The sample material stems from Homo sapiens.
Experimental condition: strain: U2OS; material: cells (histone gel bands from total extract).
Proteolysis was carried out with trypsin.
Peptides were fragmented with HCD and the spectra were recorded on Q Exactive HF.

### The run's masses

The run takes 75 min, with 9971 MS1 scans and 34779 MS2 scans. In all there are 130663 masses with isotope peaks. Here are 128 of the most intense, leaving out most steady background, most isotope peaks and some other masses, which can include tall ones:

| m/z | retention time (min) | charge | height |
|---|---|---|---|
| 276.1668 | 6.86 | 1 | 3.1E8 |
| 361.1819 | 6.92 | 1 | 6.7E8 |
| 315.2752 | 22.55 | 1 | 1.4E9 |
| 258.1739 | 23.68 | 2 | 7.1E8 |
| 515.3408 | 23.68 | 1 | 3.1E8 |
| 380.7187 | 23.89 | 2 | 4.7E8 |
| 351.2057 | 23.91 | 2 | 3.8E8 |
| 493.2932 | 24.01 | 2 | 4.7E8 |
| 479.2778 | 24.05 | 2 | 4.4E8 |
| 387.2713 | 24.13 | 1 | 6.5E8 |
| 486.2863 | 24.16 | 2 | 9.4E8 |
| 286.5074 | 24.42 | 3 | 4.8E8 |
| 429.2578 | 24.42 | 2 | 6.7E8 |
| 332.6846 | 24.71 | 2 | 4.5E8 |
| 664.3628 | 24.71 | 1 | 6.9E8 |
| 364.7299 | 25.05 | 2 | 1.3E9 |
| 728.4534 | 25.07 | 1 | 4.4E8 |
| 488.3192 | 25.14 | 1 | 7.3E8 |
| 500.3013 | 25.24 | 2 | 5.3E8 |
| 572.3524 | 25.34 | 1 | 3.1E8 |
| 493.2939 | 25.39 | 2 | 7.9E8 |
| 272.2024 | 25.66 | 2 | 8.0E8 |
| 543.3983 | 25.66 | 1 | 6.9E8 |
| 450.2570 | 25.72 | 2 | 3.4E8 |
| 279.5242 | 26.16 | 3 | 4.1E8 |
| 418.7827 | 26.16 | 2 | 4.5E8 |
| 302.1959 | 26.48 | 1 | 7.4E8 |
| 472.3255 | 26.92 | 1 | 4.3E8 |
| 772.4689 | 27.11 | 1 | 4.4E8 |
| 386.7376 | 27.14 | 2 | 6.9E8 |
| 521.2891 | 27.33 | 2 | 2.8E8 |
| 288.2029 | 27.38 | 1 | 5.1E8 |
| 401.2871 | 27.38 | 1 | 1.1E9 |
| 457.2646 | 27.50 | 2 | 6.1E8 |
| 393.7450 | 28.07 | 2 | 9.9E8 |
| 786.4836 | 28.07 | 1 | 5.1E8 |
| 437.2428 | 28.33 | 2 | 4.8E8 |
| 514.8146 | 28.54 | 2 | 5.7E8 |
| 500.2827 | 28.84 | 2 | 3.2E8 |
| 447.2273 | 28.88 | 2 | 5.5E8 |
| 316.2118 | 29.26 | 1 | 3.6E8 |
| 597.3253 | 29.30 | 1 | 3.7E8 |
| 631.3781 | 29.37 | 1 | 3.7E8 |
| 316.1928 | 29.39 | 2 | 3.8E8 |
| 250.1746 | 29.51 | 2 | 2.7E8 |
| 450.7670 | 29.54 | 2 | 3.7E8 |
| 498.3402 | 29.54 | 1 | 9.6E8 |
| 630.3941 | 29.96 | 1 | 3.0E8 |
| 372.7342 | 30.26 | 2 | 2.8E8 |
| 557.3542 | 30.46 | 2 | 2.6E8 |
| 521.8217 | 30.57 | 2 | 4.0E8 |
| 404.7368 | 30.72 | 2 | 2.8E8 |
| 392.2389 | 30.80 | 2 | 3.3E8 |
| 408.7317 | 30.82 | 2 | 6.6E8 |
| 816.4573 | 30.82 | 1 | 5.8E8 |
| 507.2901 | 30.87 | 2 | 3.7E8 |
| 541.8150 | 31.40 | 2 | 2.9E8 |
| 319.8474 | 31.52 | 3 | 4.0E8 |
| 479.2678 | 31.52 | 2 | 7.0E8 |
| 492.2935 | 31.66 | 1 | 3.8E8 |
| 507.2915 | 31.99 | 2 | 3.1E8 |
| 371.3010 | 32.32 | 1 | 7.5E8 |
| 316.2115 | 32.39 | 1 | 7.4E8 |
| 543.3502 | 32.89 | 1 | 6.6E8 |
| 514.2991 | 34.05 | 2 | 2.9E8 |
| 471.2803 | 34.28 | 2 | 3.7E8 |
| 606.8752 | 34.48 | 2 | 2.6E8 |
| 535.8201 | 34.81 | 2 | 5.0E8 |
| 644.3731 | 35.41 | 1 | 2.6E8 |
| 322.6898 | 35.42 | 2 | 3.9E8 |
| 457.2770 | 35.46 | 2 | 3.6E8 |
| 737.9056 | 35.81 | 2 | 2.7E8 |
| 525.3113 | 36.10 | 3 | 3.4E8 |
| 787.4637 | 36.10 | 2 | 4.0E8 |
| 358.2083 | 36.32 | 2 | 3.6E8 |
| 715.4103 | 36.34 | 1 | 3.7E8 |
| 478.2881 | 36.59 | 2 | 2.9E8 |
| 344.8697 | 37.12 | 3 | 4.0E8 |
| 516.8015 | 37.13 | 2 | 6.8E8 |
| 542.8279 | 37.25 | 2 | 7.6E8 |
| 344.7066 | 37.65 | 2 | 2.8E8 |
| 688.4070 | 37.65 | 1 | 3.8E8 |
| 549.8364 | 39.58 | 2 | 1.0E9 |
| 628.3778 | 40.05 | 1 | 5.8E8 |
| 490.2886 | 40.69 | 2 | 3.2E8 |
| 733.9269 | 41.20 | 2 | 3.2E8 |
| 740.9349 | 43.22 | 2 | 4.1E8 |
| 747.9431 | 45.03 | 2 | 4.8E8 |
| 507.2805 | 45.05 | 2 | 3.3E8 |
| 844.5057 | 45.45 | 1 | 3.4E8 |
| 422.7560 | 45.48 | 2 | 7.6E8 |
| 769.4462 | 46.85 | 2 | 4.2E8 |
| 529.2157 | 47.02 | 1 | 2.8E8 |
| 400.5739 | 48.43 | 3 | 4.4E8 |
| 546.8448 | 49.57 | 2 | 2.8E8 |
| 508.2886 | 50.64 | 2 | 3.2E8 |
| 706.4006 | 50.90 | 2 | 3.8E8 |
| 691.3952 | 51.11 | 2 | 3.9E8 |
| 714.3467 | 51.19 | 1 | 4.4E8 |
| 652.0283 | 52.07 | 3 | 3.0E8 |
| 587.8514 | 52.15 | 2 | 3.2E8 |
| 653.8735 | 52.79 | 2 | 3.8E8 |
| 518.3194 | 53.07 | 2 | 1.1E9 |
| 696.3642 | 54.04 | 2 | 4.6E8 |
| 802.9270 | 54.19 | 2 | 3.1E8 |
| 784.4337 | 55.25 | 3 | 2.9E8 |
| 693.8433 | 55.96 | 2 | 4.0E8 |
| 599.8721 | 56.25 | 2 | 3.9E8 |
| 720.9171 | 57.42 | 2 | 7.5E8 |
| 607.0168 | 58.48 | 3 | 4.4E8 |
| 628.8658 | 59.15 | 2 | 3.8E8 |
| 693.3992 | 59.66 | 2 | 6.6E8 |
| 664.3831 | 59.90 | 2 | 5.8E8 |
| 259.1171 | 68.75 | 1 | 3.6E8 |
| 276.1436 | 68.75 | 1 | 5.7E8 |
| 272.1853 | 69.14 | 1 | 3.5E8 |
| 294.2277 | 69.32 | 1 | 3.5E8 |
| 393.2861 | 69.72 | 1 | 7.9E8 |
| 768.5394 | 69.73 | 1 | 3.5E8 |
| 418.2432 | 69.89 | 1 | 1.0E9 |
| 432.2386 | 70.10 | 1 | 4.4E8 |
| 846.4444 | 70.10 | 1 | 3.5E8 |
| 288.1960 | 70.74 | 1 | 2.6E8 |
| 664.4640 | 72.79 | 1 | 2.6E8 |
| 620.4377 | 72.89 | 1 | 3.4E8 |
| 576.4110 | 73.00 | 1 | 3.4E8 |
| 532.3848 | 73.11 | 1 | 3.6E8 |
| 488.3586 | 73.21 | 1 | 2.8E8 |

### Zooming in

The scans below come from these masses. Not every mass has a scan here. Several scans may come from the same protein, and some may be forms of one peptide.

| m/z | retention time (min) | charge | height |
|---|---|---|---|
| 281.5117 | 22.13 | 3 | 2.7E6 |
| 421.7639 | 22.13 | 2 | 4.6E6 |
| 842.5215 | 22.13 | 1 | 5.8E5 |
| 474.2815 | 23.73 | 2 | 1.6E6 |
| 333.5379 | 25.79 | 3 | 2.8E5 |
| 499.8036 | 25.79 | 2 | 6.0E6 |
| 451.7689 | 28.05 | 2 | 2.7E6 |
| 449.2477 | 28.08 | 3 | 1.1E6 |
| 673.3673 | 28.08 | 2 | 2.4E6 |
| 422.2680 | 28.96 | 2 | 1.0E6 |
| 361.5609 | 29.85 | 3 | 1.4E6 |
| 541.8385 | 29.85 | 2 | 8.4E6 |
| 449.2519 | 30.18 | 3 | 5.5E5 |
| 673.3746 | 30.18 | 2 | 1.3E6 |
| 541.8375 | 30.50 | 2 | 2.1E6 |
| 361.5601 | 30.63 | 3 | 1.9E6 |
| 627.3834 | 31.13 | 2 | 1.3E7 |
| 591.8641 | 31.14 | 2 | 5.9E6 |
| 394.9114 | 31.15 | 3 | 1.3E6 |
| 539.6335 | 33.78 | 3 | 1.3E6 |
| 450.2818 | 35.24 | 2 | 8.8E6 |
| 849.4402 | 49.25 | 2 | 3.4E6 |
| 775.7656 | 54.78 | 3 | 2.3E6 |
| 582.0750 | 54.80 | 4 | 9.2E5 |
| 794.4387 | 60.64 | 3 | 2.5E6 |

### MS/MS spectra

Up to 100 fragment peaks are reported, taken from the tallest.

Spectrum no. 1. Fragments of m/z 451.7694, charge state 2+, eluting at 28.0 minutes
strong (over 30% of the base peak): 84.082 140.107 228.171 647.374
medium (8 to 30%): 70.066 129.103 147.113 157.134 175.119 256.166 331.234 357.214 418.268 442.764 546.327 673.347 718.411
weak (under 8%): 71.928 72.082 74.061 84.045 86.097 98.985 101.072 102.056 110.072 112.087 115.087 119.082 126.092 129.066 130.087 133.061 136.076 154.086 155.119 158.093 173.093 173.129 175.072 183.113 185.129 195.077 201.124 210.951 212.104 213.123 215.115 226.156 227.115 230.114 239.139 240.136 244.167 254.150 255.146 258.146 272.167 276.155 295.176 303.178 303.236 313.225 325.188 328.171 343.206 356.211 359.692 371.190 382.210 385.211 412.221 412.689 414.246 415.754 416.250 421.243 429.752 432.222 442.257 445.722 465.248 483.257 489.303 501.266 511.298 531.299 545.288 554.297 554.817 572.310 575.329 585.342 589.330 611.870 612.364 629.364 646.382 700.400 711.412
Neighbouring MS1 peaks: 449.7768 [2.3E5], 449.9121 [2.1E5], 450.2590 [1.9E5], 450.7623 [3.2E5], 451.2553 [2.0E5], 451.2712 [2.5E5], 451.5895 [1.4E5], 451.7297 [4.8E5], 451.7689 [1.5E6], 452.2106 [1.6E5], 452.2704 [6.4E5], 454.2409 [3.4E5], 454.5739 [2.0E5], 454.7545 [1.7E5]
Proposed sequence: K(prop)ATGASK(prop)K
ID confidence: 85%
Alternative assignments: (prop)-KATGASK(prop)K (5%)
Interpreted peaks (best match):
m/z 228.171: a2
m/z 84.082: imm(K-17)
m/z 647.374: y6
m/z 256.166: b2
m/z 157.134: a1
m/z 718.411: y7
m/z 546.327: y5
m/z 129.103: y1-18
m/z 147.113: y1
m/z 442.764: precursor-18^2+
m/z 418.268: y3
m/z 331.234: y2
m/z 357.214: b3
m/z 230.114: internal-ATG
m/z 74.061: imm(T)
m/z 629.364: y6-18
m/z 130.087: y1-17
m/z 700.400: y7-18
m/z 239.139: b2-17
m/z 489.303: y4
m/z 101.072: internal-GA-28
m/z 554.297: b6-18
m/z 572.310: b6
m/z 173.093: internal-AT
m/z 129.066: internal-GA
m/z 212.104: internal-ATG-18
m/z 313.225: y2-18

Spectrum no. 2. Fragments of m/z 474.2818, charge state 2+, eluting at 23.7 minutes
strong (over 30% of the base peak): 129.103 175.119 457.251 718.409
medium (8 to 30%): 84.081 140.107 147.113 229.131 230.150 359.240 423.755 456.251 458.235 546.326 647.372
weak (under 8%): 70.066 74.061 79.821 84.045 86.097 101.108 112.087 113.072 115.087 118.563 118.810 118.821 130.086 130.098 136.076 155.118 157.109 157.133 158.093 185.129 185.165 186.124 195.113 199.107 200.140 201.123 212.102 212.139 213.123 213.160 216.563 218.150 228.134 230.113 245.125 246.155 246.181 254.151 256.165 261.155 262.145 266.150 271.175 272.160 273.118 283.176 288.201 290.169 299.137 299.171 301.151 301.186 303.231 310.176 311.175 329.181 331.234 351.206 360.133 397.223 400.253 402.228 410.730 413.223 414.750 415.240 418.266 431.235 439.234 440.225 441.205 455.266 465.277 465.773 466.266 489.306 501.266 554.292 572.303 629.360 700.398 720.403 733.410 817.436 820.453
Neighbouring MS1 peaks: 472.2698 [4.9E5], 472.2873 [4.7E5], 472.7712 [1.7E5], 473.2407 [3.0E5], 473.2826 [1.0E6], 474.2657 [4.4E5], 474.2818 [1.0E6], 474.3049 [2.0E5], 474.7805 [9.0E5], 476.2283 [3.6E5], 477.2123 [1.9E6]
Against scan 1, this peptide measures about 45.02 Da heavier. Recurring here: scan 1's y1, y2, y3, y4, y5, y6 and y7. Shifted by that mass: that scan's b2 to 301.186 (b3 here).
Proposed sequence: TKATGASK(prop)K
ID confidence: 90%
Interpreted peaks:
m/z 129.103: y1-18
m/z 718.409: y7
m/z 84.081: imm(K-17)
m/z 230.150: b2
m/z 647.372: y6
m/z 147.113: y1
m/z 546.326: y5
m/z 423.755: y8^2+
m/z 301.186: b3
m/z 700.398: y7-18
m/z 212.139: b2-18
m/z 331.234: y2
m/z 465.277: precursor-18^2+
m/z 418.266: y3
m/z 283.176: b3-18
m/z 130.086: y1-17
m/z 74.061: a1
m/z 414.750: y8-18^2+
m/z 489.306: y4
m/z 629.360: y6-18
m/z 301.151: internal-ATGA
m/z 230.113: internal-ATG
m/z 213.123: b2-17
m/z 101.108: imm(K)
m/z 400.253: y3-18
m/z 415.240: y8-17^2+
m/z 212.102: internal-ATG-18

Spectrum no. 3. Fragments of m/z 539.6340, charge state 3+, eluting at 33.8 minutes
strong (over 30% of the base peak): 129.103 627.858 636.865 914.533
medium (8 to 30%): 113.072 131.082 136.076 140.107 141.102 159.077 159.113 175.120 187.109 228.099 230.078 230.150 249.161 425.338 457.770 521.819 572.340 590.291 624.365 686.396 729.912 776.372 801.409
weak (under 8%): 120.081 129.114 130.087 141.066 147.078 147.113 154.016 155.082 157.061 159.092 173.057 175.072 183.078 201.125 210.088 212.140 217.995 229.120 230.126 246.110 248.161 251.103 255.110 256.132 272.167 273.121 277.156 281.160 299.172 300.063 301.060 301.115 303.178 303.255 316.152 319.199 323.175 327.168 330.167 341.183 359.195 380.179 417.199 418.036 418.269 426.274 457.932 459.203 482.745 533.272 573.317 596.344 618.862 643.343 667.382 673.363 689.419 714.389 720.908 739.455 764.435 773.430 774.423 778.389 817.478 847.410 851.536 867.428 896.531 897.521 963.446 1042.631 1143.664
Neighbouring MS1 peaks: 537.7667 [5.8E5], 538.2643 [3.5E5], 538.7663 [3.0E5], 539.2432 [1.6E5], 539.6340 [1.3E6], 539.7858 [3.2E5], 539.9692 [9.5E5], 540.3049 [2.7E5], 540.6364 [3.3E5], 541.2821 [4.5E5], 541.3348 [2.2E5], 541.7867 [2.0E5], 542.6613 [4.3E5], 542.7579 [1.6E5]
Proposed sequence: ASSVETKPGASK(prop)VATK
ID confidence: 80%
Interpreted peaks:
m/z 914.533: y9
m/z 129.103: y1-18
m/z 627.858: y12-18^2+
m/z 636.865: y12^2+
m/z 159.113: internal-SV-28
m/z 159.077: b2
m/z 131.082: a2
m/z 230.150: y2-18
m/z 729.912: y14^2+
m/z 686.396: y13^2+
m/z 228.099: b3-18
m/z 572.340: y11^2+
m/z 457.770: y9^2+
m/z 187.109: internal-SV
m/z 521.819: y10^2+
m/z 248.161: y2
m/z 773.430: y15^2+
m/z 817.478: y8
m/z 147.113: y1
m/z 319.199: y3
m/z 689.419: y6
m/z 417.199: internal-SVET
m/z 596.344: internal-PGASK(prop)V
m/z 896.531: y9-18
m/z 316.152: internal-SVE
m/z 341.183: internal-ETK-18
m/z 147.078: internal-SS-28
m/z 175.072: internal-SS
m/z 359.195: internal-ETK
m/z 418.269: y4
m/z 457.932: y13^3+
m/z 1042.631: y10
m/z 897.521: y9-17
m/z 720.908: y14-18^2+
m/z 327.168: b4-18
m/z 141.066: b2-18
m/z 330.167: internal-VET
m/z 130.087: y1-17
m/z 201.125: y4-17^2+
m/z 1143.664: y11
m/z 764.435: y15-18^2+
m/z 157.061: internal-SS-18
m/z 246.110: b3
m/z 229.120: internal-VE
m/z 155.082: internal-PG

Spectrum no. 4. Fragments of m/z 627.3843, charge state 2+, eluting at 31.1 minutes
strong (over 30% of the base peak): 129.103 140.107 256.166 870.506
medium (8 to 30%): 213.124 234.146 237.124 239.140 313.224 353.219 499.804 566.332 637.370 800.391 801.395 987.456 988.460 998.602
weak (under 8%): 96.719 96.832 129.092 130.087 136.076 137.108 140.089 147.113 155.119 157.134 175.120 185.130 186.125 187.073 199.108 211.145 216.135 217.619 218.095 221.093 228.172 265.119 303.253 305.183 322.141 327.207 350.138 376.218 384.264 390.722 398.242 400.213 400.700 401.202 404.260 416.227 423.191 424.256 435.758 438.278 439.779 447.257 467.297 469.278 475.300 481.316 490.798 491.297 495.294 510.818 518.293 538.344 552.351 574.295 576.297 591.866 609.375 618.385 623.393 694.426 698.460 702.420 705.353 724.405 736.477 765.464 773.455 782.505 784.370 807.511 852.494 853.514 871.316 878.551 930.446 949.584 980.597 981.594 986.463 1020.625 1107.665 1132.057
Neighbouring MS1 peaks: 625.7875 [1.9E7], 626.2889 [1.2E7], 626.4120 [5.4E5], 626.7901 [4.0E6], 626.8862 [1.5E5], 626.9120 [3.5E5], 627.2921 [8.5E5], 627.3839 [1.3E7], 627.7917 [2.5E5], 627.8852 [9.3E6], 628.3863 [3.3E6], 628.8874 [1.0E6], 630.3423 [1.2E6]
Proposed sequence: AK(prop)KPAK(prop)AAAASK
ID confidence: 90%
Interpreted peaks:
m/z 870.506: y9
m/z 256.166: b2
m/z 129.103: y1-18
m/z 998.602: y10
m/z 499.804: y10^2+
m/z 239.140: b2-17
m/z 234.146: y2
m/z 566.332: internal-PAK(prop)AAA
m/z 313.224: internal-K(prop)K
m/z 353.219: internal-PAK(prop)
m/z 518.293: y6
m/z 495.294: internal-PAK(prop)AA
m/z 424.256: internal-PAK(prop)A
m/z 147.113: y1
m/z 852.494: y9-18
m/z 447.257: y5
m/z 305.183: y3
m/z 702.420: y7
m/z 591.866: y11^2+
m/z 376.218: y4
m/z 435.758: y9^2+
m/z 1020.625: b10
m/z 773.455: y8
m/z 736.477: b6
m/z 439.779: b8^2+
m/z 130.087: y1-17
m/z 552.351: b5
m/z 618.385: precursor-18^2+
m/z 216.135: y2-18
m/z 404.260: b7^2+
m/z 384.264: b3
m/z 481.316: b4
m/z 878.551: b8
m/z 327.207: internal-AK(prop)A
m/z 491.297: y10-17^2+
m/z 475.300: b9^2+
m/z 949.584: b9
m/z 490.798: y10-18^2+
m/z 228.172: a2
m/z 807.511: b7
m/z 980.597: y10-18
m/z 1107.665: b11
m/z 398.242: internal-AK(prop)AA
m/z 510.818: b10^2+

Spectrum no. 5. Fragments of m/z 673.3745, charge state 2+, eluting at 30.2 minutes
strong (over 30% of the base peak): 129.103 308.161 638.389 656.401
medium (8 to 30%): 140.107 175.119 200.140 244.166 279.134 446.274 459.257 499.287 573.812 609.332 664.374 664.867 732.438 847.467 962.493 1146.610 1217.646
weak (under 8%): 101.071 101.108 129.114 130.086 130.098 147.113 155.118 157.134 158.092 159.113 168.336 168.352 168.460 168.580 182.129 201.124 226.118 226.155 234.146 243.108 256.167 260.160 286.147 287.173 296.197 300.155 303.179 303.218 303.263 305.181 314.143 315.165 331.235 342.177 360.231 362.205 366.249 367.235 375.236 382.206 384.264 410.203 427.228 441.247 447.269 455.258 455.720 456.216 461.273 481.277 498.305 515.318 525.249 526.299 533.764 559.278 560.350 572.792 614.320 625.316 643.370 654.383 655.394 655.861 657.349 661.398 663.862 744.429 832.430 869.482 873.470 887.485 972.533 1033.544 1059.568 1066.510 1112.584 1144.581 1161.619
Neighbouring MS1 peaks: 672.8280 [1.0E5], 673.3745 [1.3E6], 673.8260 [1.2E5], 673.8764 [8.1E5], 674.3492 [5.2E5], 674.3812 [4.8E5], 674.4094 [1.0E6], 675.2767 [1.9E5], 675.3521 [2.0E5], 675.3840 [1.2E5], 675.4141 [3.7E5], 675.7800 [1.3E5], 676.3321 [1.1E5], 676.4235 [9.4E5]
Proposed sequence: KASSVETK(prop)PGASK
ID confidence: 90%
Interpreted peaks:
m/z 129.103: y1-18
m/z 459.257: y5
m/z 664.867: precursor-17^2+
m/z 1146.610: y11
m/z 1217.646: y12
m/z 664.374: precursor-18^2+
m/z 609.332: y12^2+
m/z 573.812: y11^2+
m/z 200.140: b2
m/z 234.146: y2
m/z 147.113: y1
m/z 873.470: y8
m/z 887.485: b8
m/z 643.370: y6
m/z 101.108: a1
m/z 744.429: y7
m/z 362.205: y4
m/z 130.086: y1-17
m/z 182.129: b2-18
m/z 1059.568: y10
m/z 305.181: y3
m/z 972.533: y9
m/z 1112.584: b11
m/z 455.258: b5-18
m/z 441.247: y5-18
m/z 226.118: internal-PGA
m/z 869.482: b8-18
m/z 287.173: b3

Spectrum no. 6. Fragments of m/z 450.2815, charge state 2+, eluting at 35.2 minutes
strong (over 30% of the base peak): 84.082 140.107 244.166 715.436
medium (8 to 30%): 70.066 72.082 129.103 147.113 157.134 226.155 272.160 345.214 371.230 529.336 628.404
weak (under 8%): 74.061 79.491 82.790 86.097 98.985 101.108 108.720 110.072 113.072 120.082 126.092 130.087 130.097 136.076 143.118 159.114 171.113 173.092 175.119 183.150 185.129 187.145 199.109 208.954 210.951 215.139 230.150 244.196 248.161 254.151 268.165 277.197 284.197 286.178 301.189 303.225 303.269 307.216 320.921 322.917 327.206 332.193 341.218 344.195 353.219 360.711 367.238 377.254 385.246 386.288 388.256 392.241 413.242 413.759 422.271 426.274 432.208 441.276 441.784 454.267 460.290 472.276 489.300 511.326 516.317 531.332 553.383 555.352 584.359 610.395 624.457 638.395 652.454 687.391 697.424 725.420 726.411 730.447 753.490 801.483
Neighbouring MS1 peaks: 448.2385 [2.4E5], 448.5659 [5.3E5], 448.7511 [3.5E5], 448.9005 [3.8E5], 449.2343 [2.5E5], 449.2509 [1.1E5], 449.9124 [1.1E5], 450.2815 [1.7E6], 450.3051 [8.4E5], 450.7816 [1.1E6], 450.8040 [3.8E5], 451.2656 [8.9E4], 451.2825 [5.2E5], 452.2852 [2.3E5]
Proposed sequence: K(prop)SVK(prop)TPK
ID confidence: 85%
Interpreted peaks:
m/z 84.082: imm(K-17)
m/z 244.166: y2
m/z 715.436: y6
m/z 628.404: y5
m/z 72.082: imm(V)
m/z 129.103: y1-18
m/z 157.134: a1
m/z 345.214: y3
m/z 529.336: y4
m/z 226.155: y2-18
m/z 272.160: b2
m/z 147.113: y1
m/z 371.230: b3
m/z 70.066: imm(P)
m/z 441.276: precursor-18^2+
m/z 353.219: b3-18
m/z 385.246: internal-VK(prop)T
m/z 254.151: b2-18
m/z 171.113: internal-TP-28
m/z 472.276: internal-SVK(prop)T
m/z 286.178: internal-K(prop)T
m/z 130.087: y1-17
m/z 697.424: y6-18
m/z 610.395: y5-18
m/z 74.061: imm(T)
m/z 555.352: b4
m/z 284.197: internal-VK(prop)
m/z 511.326: y4-18
m/z 638.395: b5-18
m/z 268.165: internal-K(prop)T-18
m/z 199.109: internal-TP
m/z 101.108: imm(K)
m/z 327.206: y3-18

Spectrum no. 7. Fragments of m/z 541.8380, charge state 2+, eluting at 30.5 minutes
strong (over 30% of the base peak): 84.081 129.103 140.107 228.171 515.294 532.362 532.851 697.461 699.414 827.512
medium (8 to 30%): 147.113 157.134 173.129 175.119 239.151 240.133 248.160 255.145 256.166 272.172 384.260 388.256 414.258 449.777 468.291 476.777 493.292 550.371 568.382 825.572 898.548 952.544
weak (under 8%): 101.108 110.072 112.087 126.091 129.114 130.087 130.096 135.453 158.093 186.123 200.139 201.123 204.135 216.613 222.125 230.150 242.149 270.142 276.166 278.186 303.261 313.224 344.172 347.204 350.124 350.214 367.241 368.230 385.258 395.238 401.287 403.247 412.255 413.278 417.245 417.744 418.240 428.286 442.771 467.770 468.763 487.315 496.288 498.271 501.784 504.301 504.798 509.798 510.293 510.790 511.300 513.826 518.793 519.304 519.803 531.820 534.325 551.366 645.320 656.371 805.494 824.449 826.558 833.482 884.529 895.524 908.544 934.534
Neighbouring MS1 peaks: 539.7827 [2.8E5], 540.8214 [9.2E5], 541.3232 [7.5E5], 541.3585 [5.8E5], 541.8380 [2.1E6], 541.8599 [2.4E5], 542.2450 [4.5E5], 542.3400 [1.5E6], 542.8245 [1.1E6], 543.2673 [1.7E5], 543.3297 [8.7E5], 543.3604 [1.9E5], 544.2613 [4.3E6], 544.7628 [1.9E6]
Proposed sequence: K(prop)AKK(prop)PAATR
ID confidence: 90%
Interpreted peaks:
m/z 515.294: y5
m/z 84.081: imm(K-17)
m/z 827.512: y7
m/z 699.414: y6
m/z 228.171: a2
m/z 568.382: b4
m/z 414.258: y7^2+
m/z 256.166: b2
m/z 175.119: y1
m/z 157.134: a1
m/z 898.548: y8
m/z 240.133: internal-PAA
m/z 384.260: b3
m/z 550.371: b4-18
m/z 449.777: y8^2+
m/z 418.240: y4
m/z 101.108: imm(K)
m/z 347.204: y3
m/z 498.271: y5-17
m/z 350.214: y6^2+
m/z 276.166: y2
m/z 112.087: imm(R-17)
m/z 129.114: imm(R)
m/z 158.093: y1-17

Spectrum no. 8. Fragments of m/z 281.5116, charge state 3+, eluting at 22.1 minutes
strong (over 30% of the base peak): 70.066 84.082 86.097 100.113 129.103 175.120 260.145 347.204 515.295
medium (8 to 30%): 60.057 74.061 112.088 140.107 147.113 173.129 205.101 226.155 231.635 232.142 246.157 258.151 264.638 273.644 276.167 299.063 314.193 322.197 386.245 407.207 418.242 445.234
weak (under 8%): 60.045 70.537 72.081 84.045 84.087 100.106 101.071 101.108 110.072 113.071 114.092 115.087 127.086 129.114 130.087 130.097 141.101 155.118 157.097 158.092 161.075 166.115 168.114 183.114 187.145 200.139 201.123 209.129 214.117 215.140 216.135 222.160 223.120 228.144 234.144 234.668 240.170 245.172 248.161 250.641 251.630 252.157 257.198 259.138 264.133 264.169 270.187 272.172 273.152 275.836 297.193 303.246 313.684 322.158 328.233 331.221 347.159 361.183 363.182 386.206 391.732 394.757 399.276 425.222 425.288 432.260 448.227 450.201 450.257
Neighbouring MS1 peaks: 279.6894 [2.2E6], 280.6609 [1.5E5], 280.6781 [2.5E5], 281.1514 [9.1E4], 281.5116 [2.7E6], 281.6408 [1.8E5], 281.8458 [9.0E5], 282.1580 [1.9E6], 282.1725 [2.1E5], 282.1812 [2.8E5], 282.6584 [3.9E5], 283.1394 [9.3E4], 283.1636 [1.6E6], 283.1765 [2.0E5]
Relative to scan 7, this peptide measures about 240.15 Da lighter. Shared peaks include scan 7's y1, y2, y3, y4 and y5. Shifted by that mass: scan 7's b4 to 328.233 (b3 here).
Proposed sequence: AKKPAATR
ID confidence: 99%
Interpreted peaks:
m/z 84.082: imm(K-17)
m/z 515.295: y5
m/z 70.066: imm(P)
m/z 347.204: y3
m/z 175.120: y1
m/z 74.061: imm(T)
m/z 258.151: y5^2+
m/z 276.167: y2
m/z 322.197: y6^2+
m/z 418.242: y4
m/z 112.088: imm(R-17)
m/z 386.245: y7^2+
m/z 200.139: b2
m/z 101.108: imm(K)
m/z 425.288: b4
m/z 313.684: y6-17^2+
m/z 158.092: y1-17
m/z 129.114: imm(R)
m/z 275.836: precursor-17^3+
m/z 259.138: y2-17
m/z 183.114: b2-17
m/z 297.193: internal-KPA
m/z 328.233: b3

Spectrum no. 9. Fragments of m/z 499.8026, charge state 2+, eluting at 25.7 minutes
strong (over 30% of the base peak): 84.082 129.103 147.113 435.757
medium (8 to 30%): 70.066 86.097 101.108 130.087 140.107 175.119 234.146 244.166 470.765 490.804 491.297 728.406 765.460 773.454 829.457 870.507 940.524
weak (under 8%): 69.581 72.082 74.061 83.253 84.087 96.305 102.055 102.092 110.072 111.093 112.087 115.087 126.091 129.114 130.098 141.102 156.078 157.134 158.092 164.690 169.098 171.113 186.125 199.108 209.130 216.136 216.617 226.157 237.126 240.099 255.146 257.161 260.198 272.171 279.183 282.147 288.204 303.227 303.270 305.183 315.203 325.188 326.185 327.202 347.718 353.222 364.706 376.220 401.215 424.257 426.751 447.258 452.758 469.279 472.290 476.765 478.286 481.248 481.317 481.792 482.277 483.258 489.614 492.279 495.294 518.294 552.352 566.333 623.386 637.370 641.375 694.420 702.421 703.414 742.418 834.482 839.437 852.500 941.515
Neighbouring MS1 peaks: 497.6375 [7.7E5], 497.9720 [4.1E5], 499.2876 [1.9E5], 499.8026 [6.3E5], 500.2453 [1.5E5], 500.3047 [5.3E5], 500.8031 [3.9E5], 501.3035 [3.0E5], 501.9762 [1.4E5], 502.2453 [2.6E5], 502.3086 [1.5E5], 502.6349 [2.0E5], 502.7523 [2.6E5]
Compared with scan 4, this peptide measures about 255.16 Da lighter. Shared peaks include scan 4's y3, y4, y5, y6, y7, y8, y9 and y9^2+. Moved by the same mass: that scan's b4 to 226.157 (b2 here), b6 to 481.317 (b4 here), b7 to 552.352 (b5 here), b8 to 623.386 (b6 here), b9 to 694.420 (b7 here).
Proposed sequence: KPAK(prop)AAAASK
ID confidence: 90%
Interpreted peaks:
m/z 84.082: imm(K-17)
m/z 129.103: y1-18
m/z 147.113: y1
m/z 435.757: y9^2+
m/z 870.507: y9
m/z 234.146: y2
m/z 491.297: precursor-17^2+
m/z 490.804: precursor-18^2+
m/z 70.066: imm(P)
m/z 130.087: y1-17
m/z 765.460: b8
m/z 101.108: a1
m/z 773.454: y8
m/z 353.222: internal-PAK(prop)
m/z 852.500: b9
m/z 226.157: b2
m/z 518.294: y6
m/z 694.420: b7
m/z 702.421: y7
m/z 216.136: y2-18
m/z 305.183: y3
m/z 566.333: internal-PAK(prop)AAA
m/z 424.257: internal-PAK(prop)A
m/z 426.751: b9^2+
m/z 447.258: y5
m/z 623.386: b6
m/z 495.294: internal-PAK(prop)AA
m/z 376.220: y4
m/z 327.202: internal-AK(prop)A
m/z 552.352: b5
m/z 481.317: b4
m/z 834.482: b9-18
m/z 279.183: b3-18
m/z 347.718: b7^2+
m/z 209.130: b2-17

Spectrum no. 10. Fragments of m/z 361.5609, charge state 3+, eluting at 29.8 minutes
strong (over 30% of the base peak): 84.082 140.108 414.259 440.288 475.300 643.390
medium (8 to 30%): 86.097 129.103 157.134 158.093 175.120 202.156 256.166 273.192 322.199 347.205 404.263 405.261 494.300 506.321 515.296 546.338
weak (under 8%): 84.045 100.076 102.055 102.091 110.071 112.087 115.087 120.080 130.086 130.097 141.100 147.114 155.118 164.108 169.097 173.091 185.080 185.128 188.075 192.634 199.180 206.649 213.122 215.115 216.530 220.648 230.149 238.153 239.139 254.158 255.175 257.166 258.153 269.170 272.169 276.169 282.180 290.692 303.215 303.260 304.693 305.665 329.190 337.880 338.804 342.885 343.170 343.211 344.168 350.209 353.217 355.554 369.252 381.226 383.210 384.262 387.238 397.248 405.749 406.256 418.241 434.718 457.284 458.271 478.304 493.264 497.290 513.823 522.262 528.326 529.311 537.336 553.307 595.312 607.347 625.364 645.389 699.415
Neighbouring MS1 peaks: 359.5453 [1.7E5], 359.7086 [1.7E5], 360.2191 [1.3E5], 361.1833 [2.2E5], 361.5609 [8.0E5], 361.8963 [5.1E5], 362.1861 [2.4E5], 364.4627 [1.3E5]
Proposed sequence: AK(prop)K(prop)PAATRK
ID confidence: 90%
Interpreted peaks:
m/z 475.300: y4
m/z 643.390: y6
m/z 440.288: b3
m/z 84.082: imm(K-17)
m/z 414.259: y7^2+
m/z 546.338: y5
m/z 404.263: y3
m/z 322.199: y6^2+
m/z 256.166: b2
m/z 129.103: y1-18
m/z 506.321: y8^2+
m/z 369.252: internal-K(prop)K(prop)
m/z 147.114: y1
m/z 220.648: b3^2+
m/z 239.139: b2-17
m/z 353.217: internal-K(prop)PA
m/z 169.097: internal-PA
m/z 130.086: y1-17
m/z 458.271: y4-17
m/z 405.749: y7-17^2+
m/z 112.087: imm(R-17)
m/z 537.336: b4
m/z 173.091: internal-AT
m/z 457.284: y4-18
m/z 282.180: internal-K(prop)P
m/z 337.880: y8^3+
m/z 303.215: y2
m/z 238.153: y4^2+
m/z 528.326: y5-18
m/z 529.311: y5-17
m/z 387.238: y3-17
m/z 304.693: b5^2+

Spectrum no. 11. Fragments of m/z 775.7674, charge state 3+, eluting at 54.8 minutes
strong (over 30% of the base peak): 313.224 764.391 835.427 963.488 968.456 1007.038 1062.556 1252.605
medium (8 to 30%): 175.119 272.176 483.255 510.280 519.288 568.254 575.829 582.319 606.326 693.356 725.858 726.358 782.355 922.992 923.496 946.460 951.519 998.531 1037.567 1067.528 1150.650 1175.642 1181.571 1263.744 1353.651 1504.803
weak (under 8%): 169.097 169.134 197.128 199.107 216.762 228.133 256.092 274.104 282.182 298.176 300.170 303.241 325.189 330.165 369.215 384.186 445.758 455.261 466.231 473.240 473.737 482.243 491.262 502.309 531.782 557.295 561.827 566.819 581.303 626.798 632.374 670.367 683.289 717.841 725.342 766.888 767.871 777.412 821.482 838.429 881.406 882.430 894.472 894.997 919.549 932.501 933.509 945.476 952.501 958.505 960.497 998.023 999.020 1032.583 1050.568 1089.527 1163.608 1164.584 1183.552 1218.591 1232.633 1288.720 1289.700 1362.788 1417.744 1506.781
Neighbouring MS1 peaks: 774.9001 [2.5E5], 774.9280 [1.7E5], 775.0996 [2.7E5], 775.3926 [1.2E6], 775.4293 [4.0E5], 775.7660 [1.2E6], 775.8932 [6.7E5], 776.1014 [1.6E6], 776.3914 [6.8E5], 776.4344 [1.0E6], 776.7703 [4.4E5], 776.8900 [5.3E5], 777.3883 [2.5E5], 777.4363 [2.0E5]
Proposed sequence: K(prop)KPAGPSVSELIVQAASSSKER
ID confidence: 85%
Interpreted peaks:
m/z 1007.038: y20^2+
m/z 963.488: y9
m/z 1062.556: y10
m/z 313.224: b2
m/z 835.427: y8
m/z 764.391: y7
m/z 1175.642: y11
m/z 693.356: y6
m/z 1150.650: b11
m/z 519.288: y4
m/z 575.829: b11^2+
m/z 923.496: y18^2+ 13C
m/z 1037.567: b10
m/z 175.119: y1
m/z 1504.803: y14
m/z 998.531: y20-17^2+
m/z 922.992: y18^2+
m/z 510.280: b10-18^2+
m/z 606.326: y5
m/z 1263.744: b12
m/z 946.460: y9-17
m/z 632.374: b12^2+
m/z 473.737: y9-17^2+
m/z 531.782: y10^2+
m/z 1288.720: y12
m/z 197.128: b3-17^2+
m/z 473.240: y9-18^2+
m/z 894.997: b18-18^2+
m/z 958.505: y19^2+
m/z 1362.788: b13
m/z 894.472: y17^2+
m/z 228.133: internal-VQ
m/z 169.097: internal-PA
m/z 998.023: y20-18^2+
m/z 330.165: internal-SEL
m/z 445.758: b9-18^2+
m/z 566.819: b11-18^2+
m/z 945.476: y9-18
m/z 821.482: b8
m/z 482.243: y9^2+

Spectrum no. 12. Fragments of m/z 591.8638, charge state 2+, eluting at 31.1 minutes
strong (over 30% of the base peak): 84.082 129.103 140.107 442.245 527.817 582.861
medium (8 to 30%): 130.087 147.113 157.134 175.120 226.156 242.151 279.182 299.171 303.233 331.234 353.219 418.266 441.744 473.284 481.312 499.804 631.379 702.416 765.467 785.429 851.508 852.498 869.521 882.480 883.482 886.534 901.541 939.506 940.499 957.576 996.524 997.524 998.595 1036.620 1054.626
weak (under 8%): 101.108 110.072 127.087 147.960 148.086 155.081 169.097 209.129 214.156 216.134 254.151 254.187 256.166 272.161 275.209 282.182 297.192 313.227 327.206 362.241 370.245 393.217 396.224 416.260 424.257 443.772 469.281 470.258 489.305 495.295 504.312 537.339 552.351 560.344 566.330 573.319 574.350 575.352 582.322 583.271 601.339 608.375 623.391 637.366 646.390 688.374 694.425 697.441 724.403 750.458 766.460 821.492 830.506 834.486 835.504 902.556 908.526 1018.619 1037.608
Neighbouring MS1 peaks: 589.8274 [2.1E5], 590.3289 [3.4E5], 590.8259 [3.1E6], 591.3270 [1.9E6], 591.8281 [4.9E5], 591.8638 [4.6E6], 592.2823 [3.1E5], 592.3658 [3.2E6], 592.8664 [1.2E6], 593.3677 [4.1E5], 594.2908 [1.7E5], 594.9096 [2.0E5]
Compared with scan 9, the neutral mass is about 184.12 Da heavier. Shared peaks include that scan's b2, b4, b5, b6, b7, b8, b9 and y1. Shifted by that mass: that scan's y2 to 418.266 (y3 here), y3 to 489.305 (y4 here), y4 to 560.344 (y5 here), y5 to 631.379 (y6 here), y6 to 702.416 (y7 here).
Proposed sequence: KPAK(prop)AAAASK(prop)K
ID confidence: 90%
Interpreted peaks:
m/z 84.082: imm(K-17)
m/z 527.817: y10^2+
m/z 129.103: y1-18
m/z 582.861: precursor-18^2+
m/z 147.113: y1
m/z 1054.626: y10
m/z 702.416: y7
m/z 957.576: y9
m/z 353.219: internal-PAK(prop)
m/z 869.521: y8-17
m/z 631.379: y6
m/z 886.534: y8
m/z 1036.620: b10
m/z 130.087: y1-17
m/z 331.234: y2
m/z 765.467: b8
m/z 226.156: b2
m/z 852.498: b9
m/z 418.266: y3
m/z 279.182: b3-18
m/z 481.312: b4
m/z 101.108: a1
m/z 560.344: y5
m/z 424.257: internal-PAK(prop)A
m/z 489.305: y4
m/z 566.330: internal-PAK(prop)AAA
m/z 552.351: b5
m/z 1037.608: y10-17
m/z 623.391: b6
m/z 694.425: b7
m/z 495.295: internal-PAK(prop)AA
m/z 272.161: y5-17^2+
m/z 1018.619: b10-18
m/z 834.486: b9-18
m/z 209.129: b2-17
m/z 297.192: b3
m/z 443.772: y8^2+
m/z 327.206: internal-AK(prop)A
m/z 313.227: y2-18

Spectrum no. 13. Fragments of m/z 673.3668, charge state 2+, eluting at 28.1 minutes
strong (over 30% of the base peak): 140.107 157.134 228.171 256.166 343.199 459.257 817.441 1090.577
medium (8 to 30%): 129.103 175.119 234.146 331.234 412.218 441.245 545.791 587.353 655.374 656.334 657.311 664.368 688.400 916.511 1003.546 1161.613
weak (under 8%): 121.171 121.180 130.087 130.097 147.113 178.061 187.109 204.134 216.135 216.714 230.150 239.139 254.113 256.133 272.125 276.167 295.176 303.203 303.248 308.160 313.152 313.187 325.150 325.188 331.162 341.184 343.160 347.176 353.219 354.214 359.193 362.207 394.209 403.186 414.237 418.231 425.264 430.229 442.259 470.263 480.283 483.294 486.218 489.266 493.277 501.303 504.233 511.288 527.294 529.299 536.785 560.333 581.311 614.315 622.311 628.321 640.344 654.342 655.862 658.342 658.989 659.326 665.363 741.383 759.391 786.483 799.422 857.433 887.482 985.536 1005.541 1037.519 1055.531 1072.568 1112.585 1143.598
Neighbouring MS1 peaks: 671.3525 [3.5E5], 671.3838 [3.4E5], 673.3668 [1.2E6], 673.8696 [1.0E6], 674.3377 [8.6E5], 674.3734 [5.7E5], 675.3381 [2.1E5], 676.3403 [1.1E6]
The same precursor as scan 5, but 2 min earlier. A modification may sit on another residue here, which would move the fragments between the two sites. Recurring here: scan 5's b8, b11, y1, y2, y4 and y5.
Proposed sequence: K(prop)ASSVETKPGASK
ID confidence: 90%
Interpreted peaks:
m/z 1090.577: y11
m/z 228.171: a2
m/z 459.257: y5
m/z 256.166: b2
m/z 817.441: y8
m/z 343.199: b3
m/z 157.134: a1
m/z 1003.546: y10
m/z 688.400: y7
m/z 916.511: y9
m/z 1161.613: y12
m/z 664.368: precursor-18^2+
m/z 587.353: y6
m/z 129.103: y1-18
m/z 412.218: b4-18
m/z 545.791: y11^2+
m/z 234.146: y2
m/z 441.245: y5-18
m/z 1072.568: y11-18
m/z 147.113: y1
m/z 511.288: b5-18
m/z 230.150: internal-TK
m/z 430.229: b4
m/z 239.139: b2-17
m/z 529.299: b5
m/z 658.342: b6
m/z 501.303: a5
m/z 325.188: b3-18
m/z 581.311: y12^2+
m/z 887.482: b8
m/z 313.152: internal-PGAS
m/z 1143.598: y12-18
m/z 354.214: internal-KPGA
m/z 362.207: y4
m/z 536.785: y11-18^2+
m/z 130.087: y1-17
m/z 759.391: b7
m/z 359.193: internal-ETK
m/z 985.536: y10-18
m/z 216.135: y2-18
m/z 741.383: b7-18
m/z 341.184: internal-ETK-18
m/z 187.109: internal-SV
m/z 1112.585: b11
m/z 403.186: internal-SSVE

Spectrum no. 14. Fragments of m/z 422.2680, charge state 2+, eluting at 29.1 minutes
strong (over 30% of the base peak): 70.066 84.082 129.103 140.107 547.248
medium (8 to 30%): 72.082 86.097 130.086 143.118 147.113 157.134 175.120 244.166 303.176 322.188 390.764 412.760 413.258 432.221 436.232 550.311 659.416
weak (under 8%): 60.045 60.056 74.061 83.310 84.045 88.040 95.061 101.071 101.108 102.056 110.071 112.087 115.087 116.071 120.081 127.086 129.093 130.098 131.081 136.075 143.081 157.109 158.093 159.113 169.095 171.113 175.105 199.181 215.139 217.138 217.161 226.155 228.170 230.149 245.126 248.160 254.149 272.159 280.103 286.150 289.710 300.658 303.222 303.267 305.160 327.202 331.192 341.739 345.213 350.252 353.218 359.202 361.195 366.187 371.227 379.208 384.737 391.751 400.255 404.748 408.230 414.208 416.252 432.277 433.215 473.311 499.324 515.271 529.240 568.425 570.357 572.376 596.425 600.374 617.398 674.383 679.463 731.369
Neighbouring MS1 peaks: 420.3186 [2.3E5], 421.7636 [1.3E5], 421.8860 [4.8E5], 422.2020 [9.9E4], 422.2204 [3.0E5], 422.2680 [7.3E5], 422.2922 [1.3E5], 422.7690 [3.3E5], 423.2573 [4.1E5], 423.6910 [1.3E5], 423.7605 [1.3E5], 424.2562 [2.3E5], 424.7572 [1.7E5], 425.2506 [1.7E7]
Against scan 6, this peptide measures about 56.03 Da lighter. The peaks in common include that scan's b2, b3, y1, y2 and y3. Shifted by that mass: scan 6's b4 to 499.324, y4 to 473.311, y5 to 572.376, y6 to 659.416.
Proposed sequence: K(prop)SVKTPK
ID confidence: 75%
Interpreted peaks:
m/z 84.082: imm(K-17)
m/z 70.066: imm(P)
m/z 129.103: y1-18
m/z 244.166: y2
m/z 413.258: precursor-18^2+
m/z 147.113: y1
m/z 72.082: imm(V)
m/z 130.086: y1-17
m/z 157.134: a1
m/z 659.416: y6
m/z 226.155: y2-18
m/z 272.159: b2
m/z 345.213: y3
m/z 600.374: b5
m/z 74.061: imm(T)
m/z 572.376: y5
m/z 327.202: y3-18
m/z 353.218: b3-18
m/z 416.252: internal-SVKT
m/z 101.108: imm(K)
m/z 371.227: b3
m/z 499.324: b4
m/z 254.149: b2-18
m/z 60.045: imm(S)
m/z 473.311: y4

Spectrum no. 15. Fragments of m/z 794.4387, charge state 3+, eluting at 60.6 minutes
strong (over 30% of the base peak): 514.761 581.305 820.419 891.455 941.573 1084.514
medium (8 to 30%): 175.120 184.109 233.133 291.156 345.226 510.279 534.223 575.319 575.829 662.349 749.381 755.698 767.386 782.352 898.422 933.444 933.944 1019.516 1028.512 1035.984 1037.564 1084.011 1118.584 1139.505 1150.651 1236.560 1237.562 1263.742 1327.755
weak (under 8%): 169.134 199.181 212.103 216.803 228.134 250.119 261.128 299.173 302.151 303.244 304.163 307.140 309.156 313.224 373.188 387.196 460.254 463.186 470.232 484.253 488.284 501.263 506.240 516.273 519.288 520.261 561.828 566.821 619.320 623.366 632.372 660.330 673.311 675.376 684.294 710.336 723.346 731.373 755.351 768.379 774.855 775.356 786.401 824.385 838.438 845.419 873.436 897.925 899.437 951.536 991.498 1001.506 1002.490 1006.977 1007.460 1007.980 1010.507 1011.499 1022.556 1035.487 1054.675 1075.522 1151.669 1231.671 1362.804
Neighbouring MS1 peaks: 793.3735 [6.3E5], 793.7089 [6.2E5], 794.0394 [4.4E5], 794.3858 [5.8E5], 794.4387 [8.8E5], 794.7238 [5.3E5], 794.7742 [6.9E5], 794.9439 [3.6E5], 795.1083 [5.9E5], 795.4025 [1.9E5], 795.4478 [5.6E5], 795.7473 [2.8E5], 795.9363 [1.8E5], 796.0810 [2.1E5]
Against scan 11, the neutral mass is about 56.01 Da heavier. Shared peaks include that scan's b2, b10, b11, b11^2+, b12, b12^2+, b13 and y1. Moved by the same mass: scan 11's y5 to 662.349, y6 to 749.381, y7 to 820.419, y8 to 891.455, y9 to 1019.516.
Proposed sequence: K(prop)KPAGPSVSELIVQAASSSK(prop)ER
ID confidence: 85%
Interpreted peaks:
m/z 820.419: y7
m/z 891.455: y8
m/z 1019.516: y9
m/z 749.381: y6
m/z 175.120: y1
m/z 1118.584: y10
m/z 1150.651: b11
m/z 662.349: y5
m/z 575.829: b11^2+
m/z 1037.564: b10
m/z 1263.742: b12
m/z 575.319: y4
m/z 510.279: b10-18^2+
m/z 632.372: b12^2+
m/z 1002.490: y9-17
m/z 519.288: b10^2+
m/z 1362.804: b13
m/z 313.224: b2
m/z 1231.671: y11
m/z 304.163: y2
m/z 1001.506: y9-18
m/z 488.284: y3
m/z 566.821: b11-18^2+
m/z 623.366: b12-18^2+
m/z 731.373: y6-18
m/z 299.173: internal-VQA

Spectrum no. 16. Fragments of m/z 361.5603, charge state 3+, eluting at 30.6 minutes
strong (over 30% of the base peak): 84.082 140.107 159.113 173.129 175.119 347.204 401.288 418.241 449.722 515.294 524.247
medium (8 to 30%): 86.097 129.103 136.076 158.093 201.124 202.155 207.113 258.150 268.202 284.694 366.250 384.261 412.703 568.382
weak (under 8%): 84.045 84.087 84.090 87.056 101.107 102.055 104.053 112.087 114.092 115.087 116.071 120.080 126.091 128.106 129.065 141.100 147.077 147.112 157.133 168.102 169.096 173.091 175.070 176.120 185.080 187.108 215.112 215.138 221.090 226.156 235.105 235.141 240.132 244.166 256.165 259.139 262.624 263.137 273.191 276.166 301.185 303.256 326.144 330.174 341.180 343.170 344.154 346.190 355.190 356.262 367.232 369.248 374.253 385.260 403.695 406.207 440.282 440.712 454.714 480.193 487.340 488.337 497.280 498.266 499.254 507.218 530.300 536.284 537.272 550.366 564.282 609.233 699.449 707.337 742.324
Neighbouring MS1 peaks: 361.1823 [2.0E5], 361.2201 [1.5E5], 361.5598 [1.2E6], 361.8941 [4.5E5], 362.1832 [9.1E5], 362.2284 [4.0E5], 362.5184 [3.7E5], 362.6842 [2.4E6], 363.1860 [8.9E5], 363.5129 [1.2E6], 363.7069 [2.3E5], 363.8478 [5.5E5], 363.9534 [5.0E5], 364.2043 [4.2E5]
Same neutral mass as scan 7, in a different charge state and at about the same time. A modification may sit on another residue here, which would move the fragments between the two sites. Shared peaks include scan 7's b3, b4, y1, y2, y3, y4 and y5.
Proposed sequence: KAK(prop)K(prop)PAATR
ID confidence: 55%
Alternative assignments: K(prop)AKK(prop)PAATR (35%)
Interpreted peaks (best match):
m/z 84.082: imm(K-17)
m/z 515.294: y5
m/z 175.119: y1
m/z 347.204: y3
m/z 418.241: y4
m/z 568.382: b4
m/z 384.261: b3
m/z 258.150: y5^2+
m/z 284.694: b4^2+
m/z 158.093: y1-17
m/z 366.250: b3-18
m/z 276.166: y2
m/z 112.087: imm(R-17)
m/z 259.139: y2-17
m/z 498.266: y5-17
m/z 240.132: internal-PAA
m/z 497.280: y5-18
m/z 330.174: y3-17
m/z 101.107: a1
m/z 367.232: b3-17
m/z 341.180: internal-PAAT
m/z 550.366: b4-18
m/z 356.262: a3

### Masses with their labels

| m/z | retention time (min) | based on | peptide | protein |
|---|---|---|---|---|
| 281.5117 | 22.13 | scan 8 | AKKPAATR | H1-1 |
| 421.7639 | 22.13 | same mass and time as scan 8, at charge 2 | AKKPAATR | H1-1 |
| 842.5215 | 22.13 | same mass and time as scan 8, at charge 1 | AKKPAATR | H1-1 |
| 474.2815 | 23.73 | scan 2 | TKATGASK(prop)K | H1-1 |
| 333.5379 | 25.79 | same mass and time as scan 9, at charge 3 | KPAK(prop)AAAASK | H1-1 |
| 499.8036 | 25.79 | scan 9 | KPAK(prop)AAAASK | H1-1 |
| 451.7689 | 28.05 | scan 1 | K(prop)ATGASK(prop)K (site uncertain) | H1-1 |
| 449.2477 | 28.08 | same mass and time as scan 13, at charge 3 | K(prop)ASSVETKPGASK | H1-1 |
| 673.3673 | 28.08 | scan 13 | K(prop)ASSVETKPGASK | H1-1 |
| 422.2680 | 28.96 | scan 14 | K(prop)SVKTPK (uncertain) | H1-1, if the peptide is right |
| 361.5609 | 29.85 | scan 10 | AK(prop)K(prop)PAATRK | H1-1 |
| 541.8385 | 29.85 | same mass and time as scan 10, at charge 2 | AK(prop)K(prop)PAATRK | H1-1 |
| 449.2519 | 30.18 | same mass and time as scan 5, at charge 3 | KASSVETK(prop)PGASK | H1-1 |
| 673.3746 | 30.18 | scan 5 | KASSVETK(prop)PGASK | H1-1 |
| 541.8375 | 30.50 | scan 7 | K(prop)AKK(prop)PAATR | H1-1 |
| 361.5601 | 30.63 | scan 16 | KAK(prop)K(prop)PAATR (site uncertain) | H1-1 |
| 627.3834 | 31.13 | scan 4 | AK(prop)KPAK(prop)AAAASK | H1-1 |
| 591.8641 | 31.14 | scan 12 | KPAK(prop)AAAASK(prop)K | H1-1 |
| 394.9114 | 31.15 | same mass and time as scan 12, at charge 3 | KPAK(prop)AAAASK(prop)K | H1-1 |
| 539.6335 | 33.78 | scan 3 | ASSVETKPGASK(prop)VATK (uncertain) | H1-1, if the peptide is right |
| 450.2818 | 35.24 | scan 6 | K(prop)SVK(prop)TPK | H1-1 |
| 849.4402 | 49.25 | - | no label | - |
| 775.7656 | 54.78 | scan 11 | K(prop)KPAGPSVSELIVQAASSSKER | H1-1 |
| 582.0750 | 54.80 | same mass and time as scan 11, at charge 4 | K(prop)KPAGPSVSELIVQAASSSKER | H1-1 |
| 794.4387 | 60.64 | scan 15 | K(prop)KPAGPSVSELIVQAASSSK(prop)ER | H1-1 |

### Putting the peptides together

- Scans 1, 2, 4, 5, 6, 7, 8, 9, 10, 11, 12, 13, 15 and 16: 11 peptides of Histone H1.1 (H1-1, Q02539). These scans cover residues 24-57, 113-125, 130-138 and 148-164 of its 215 residues. Scans 3 and 14 may belong here too.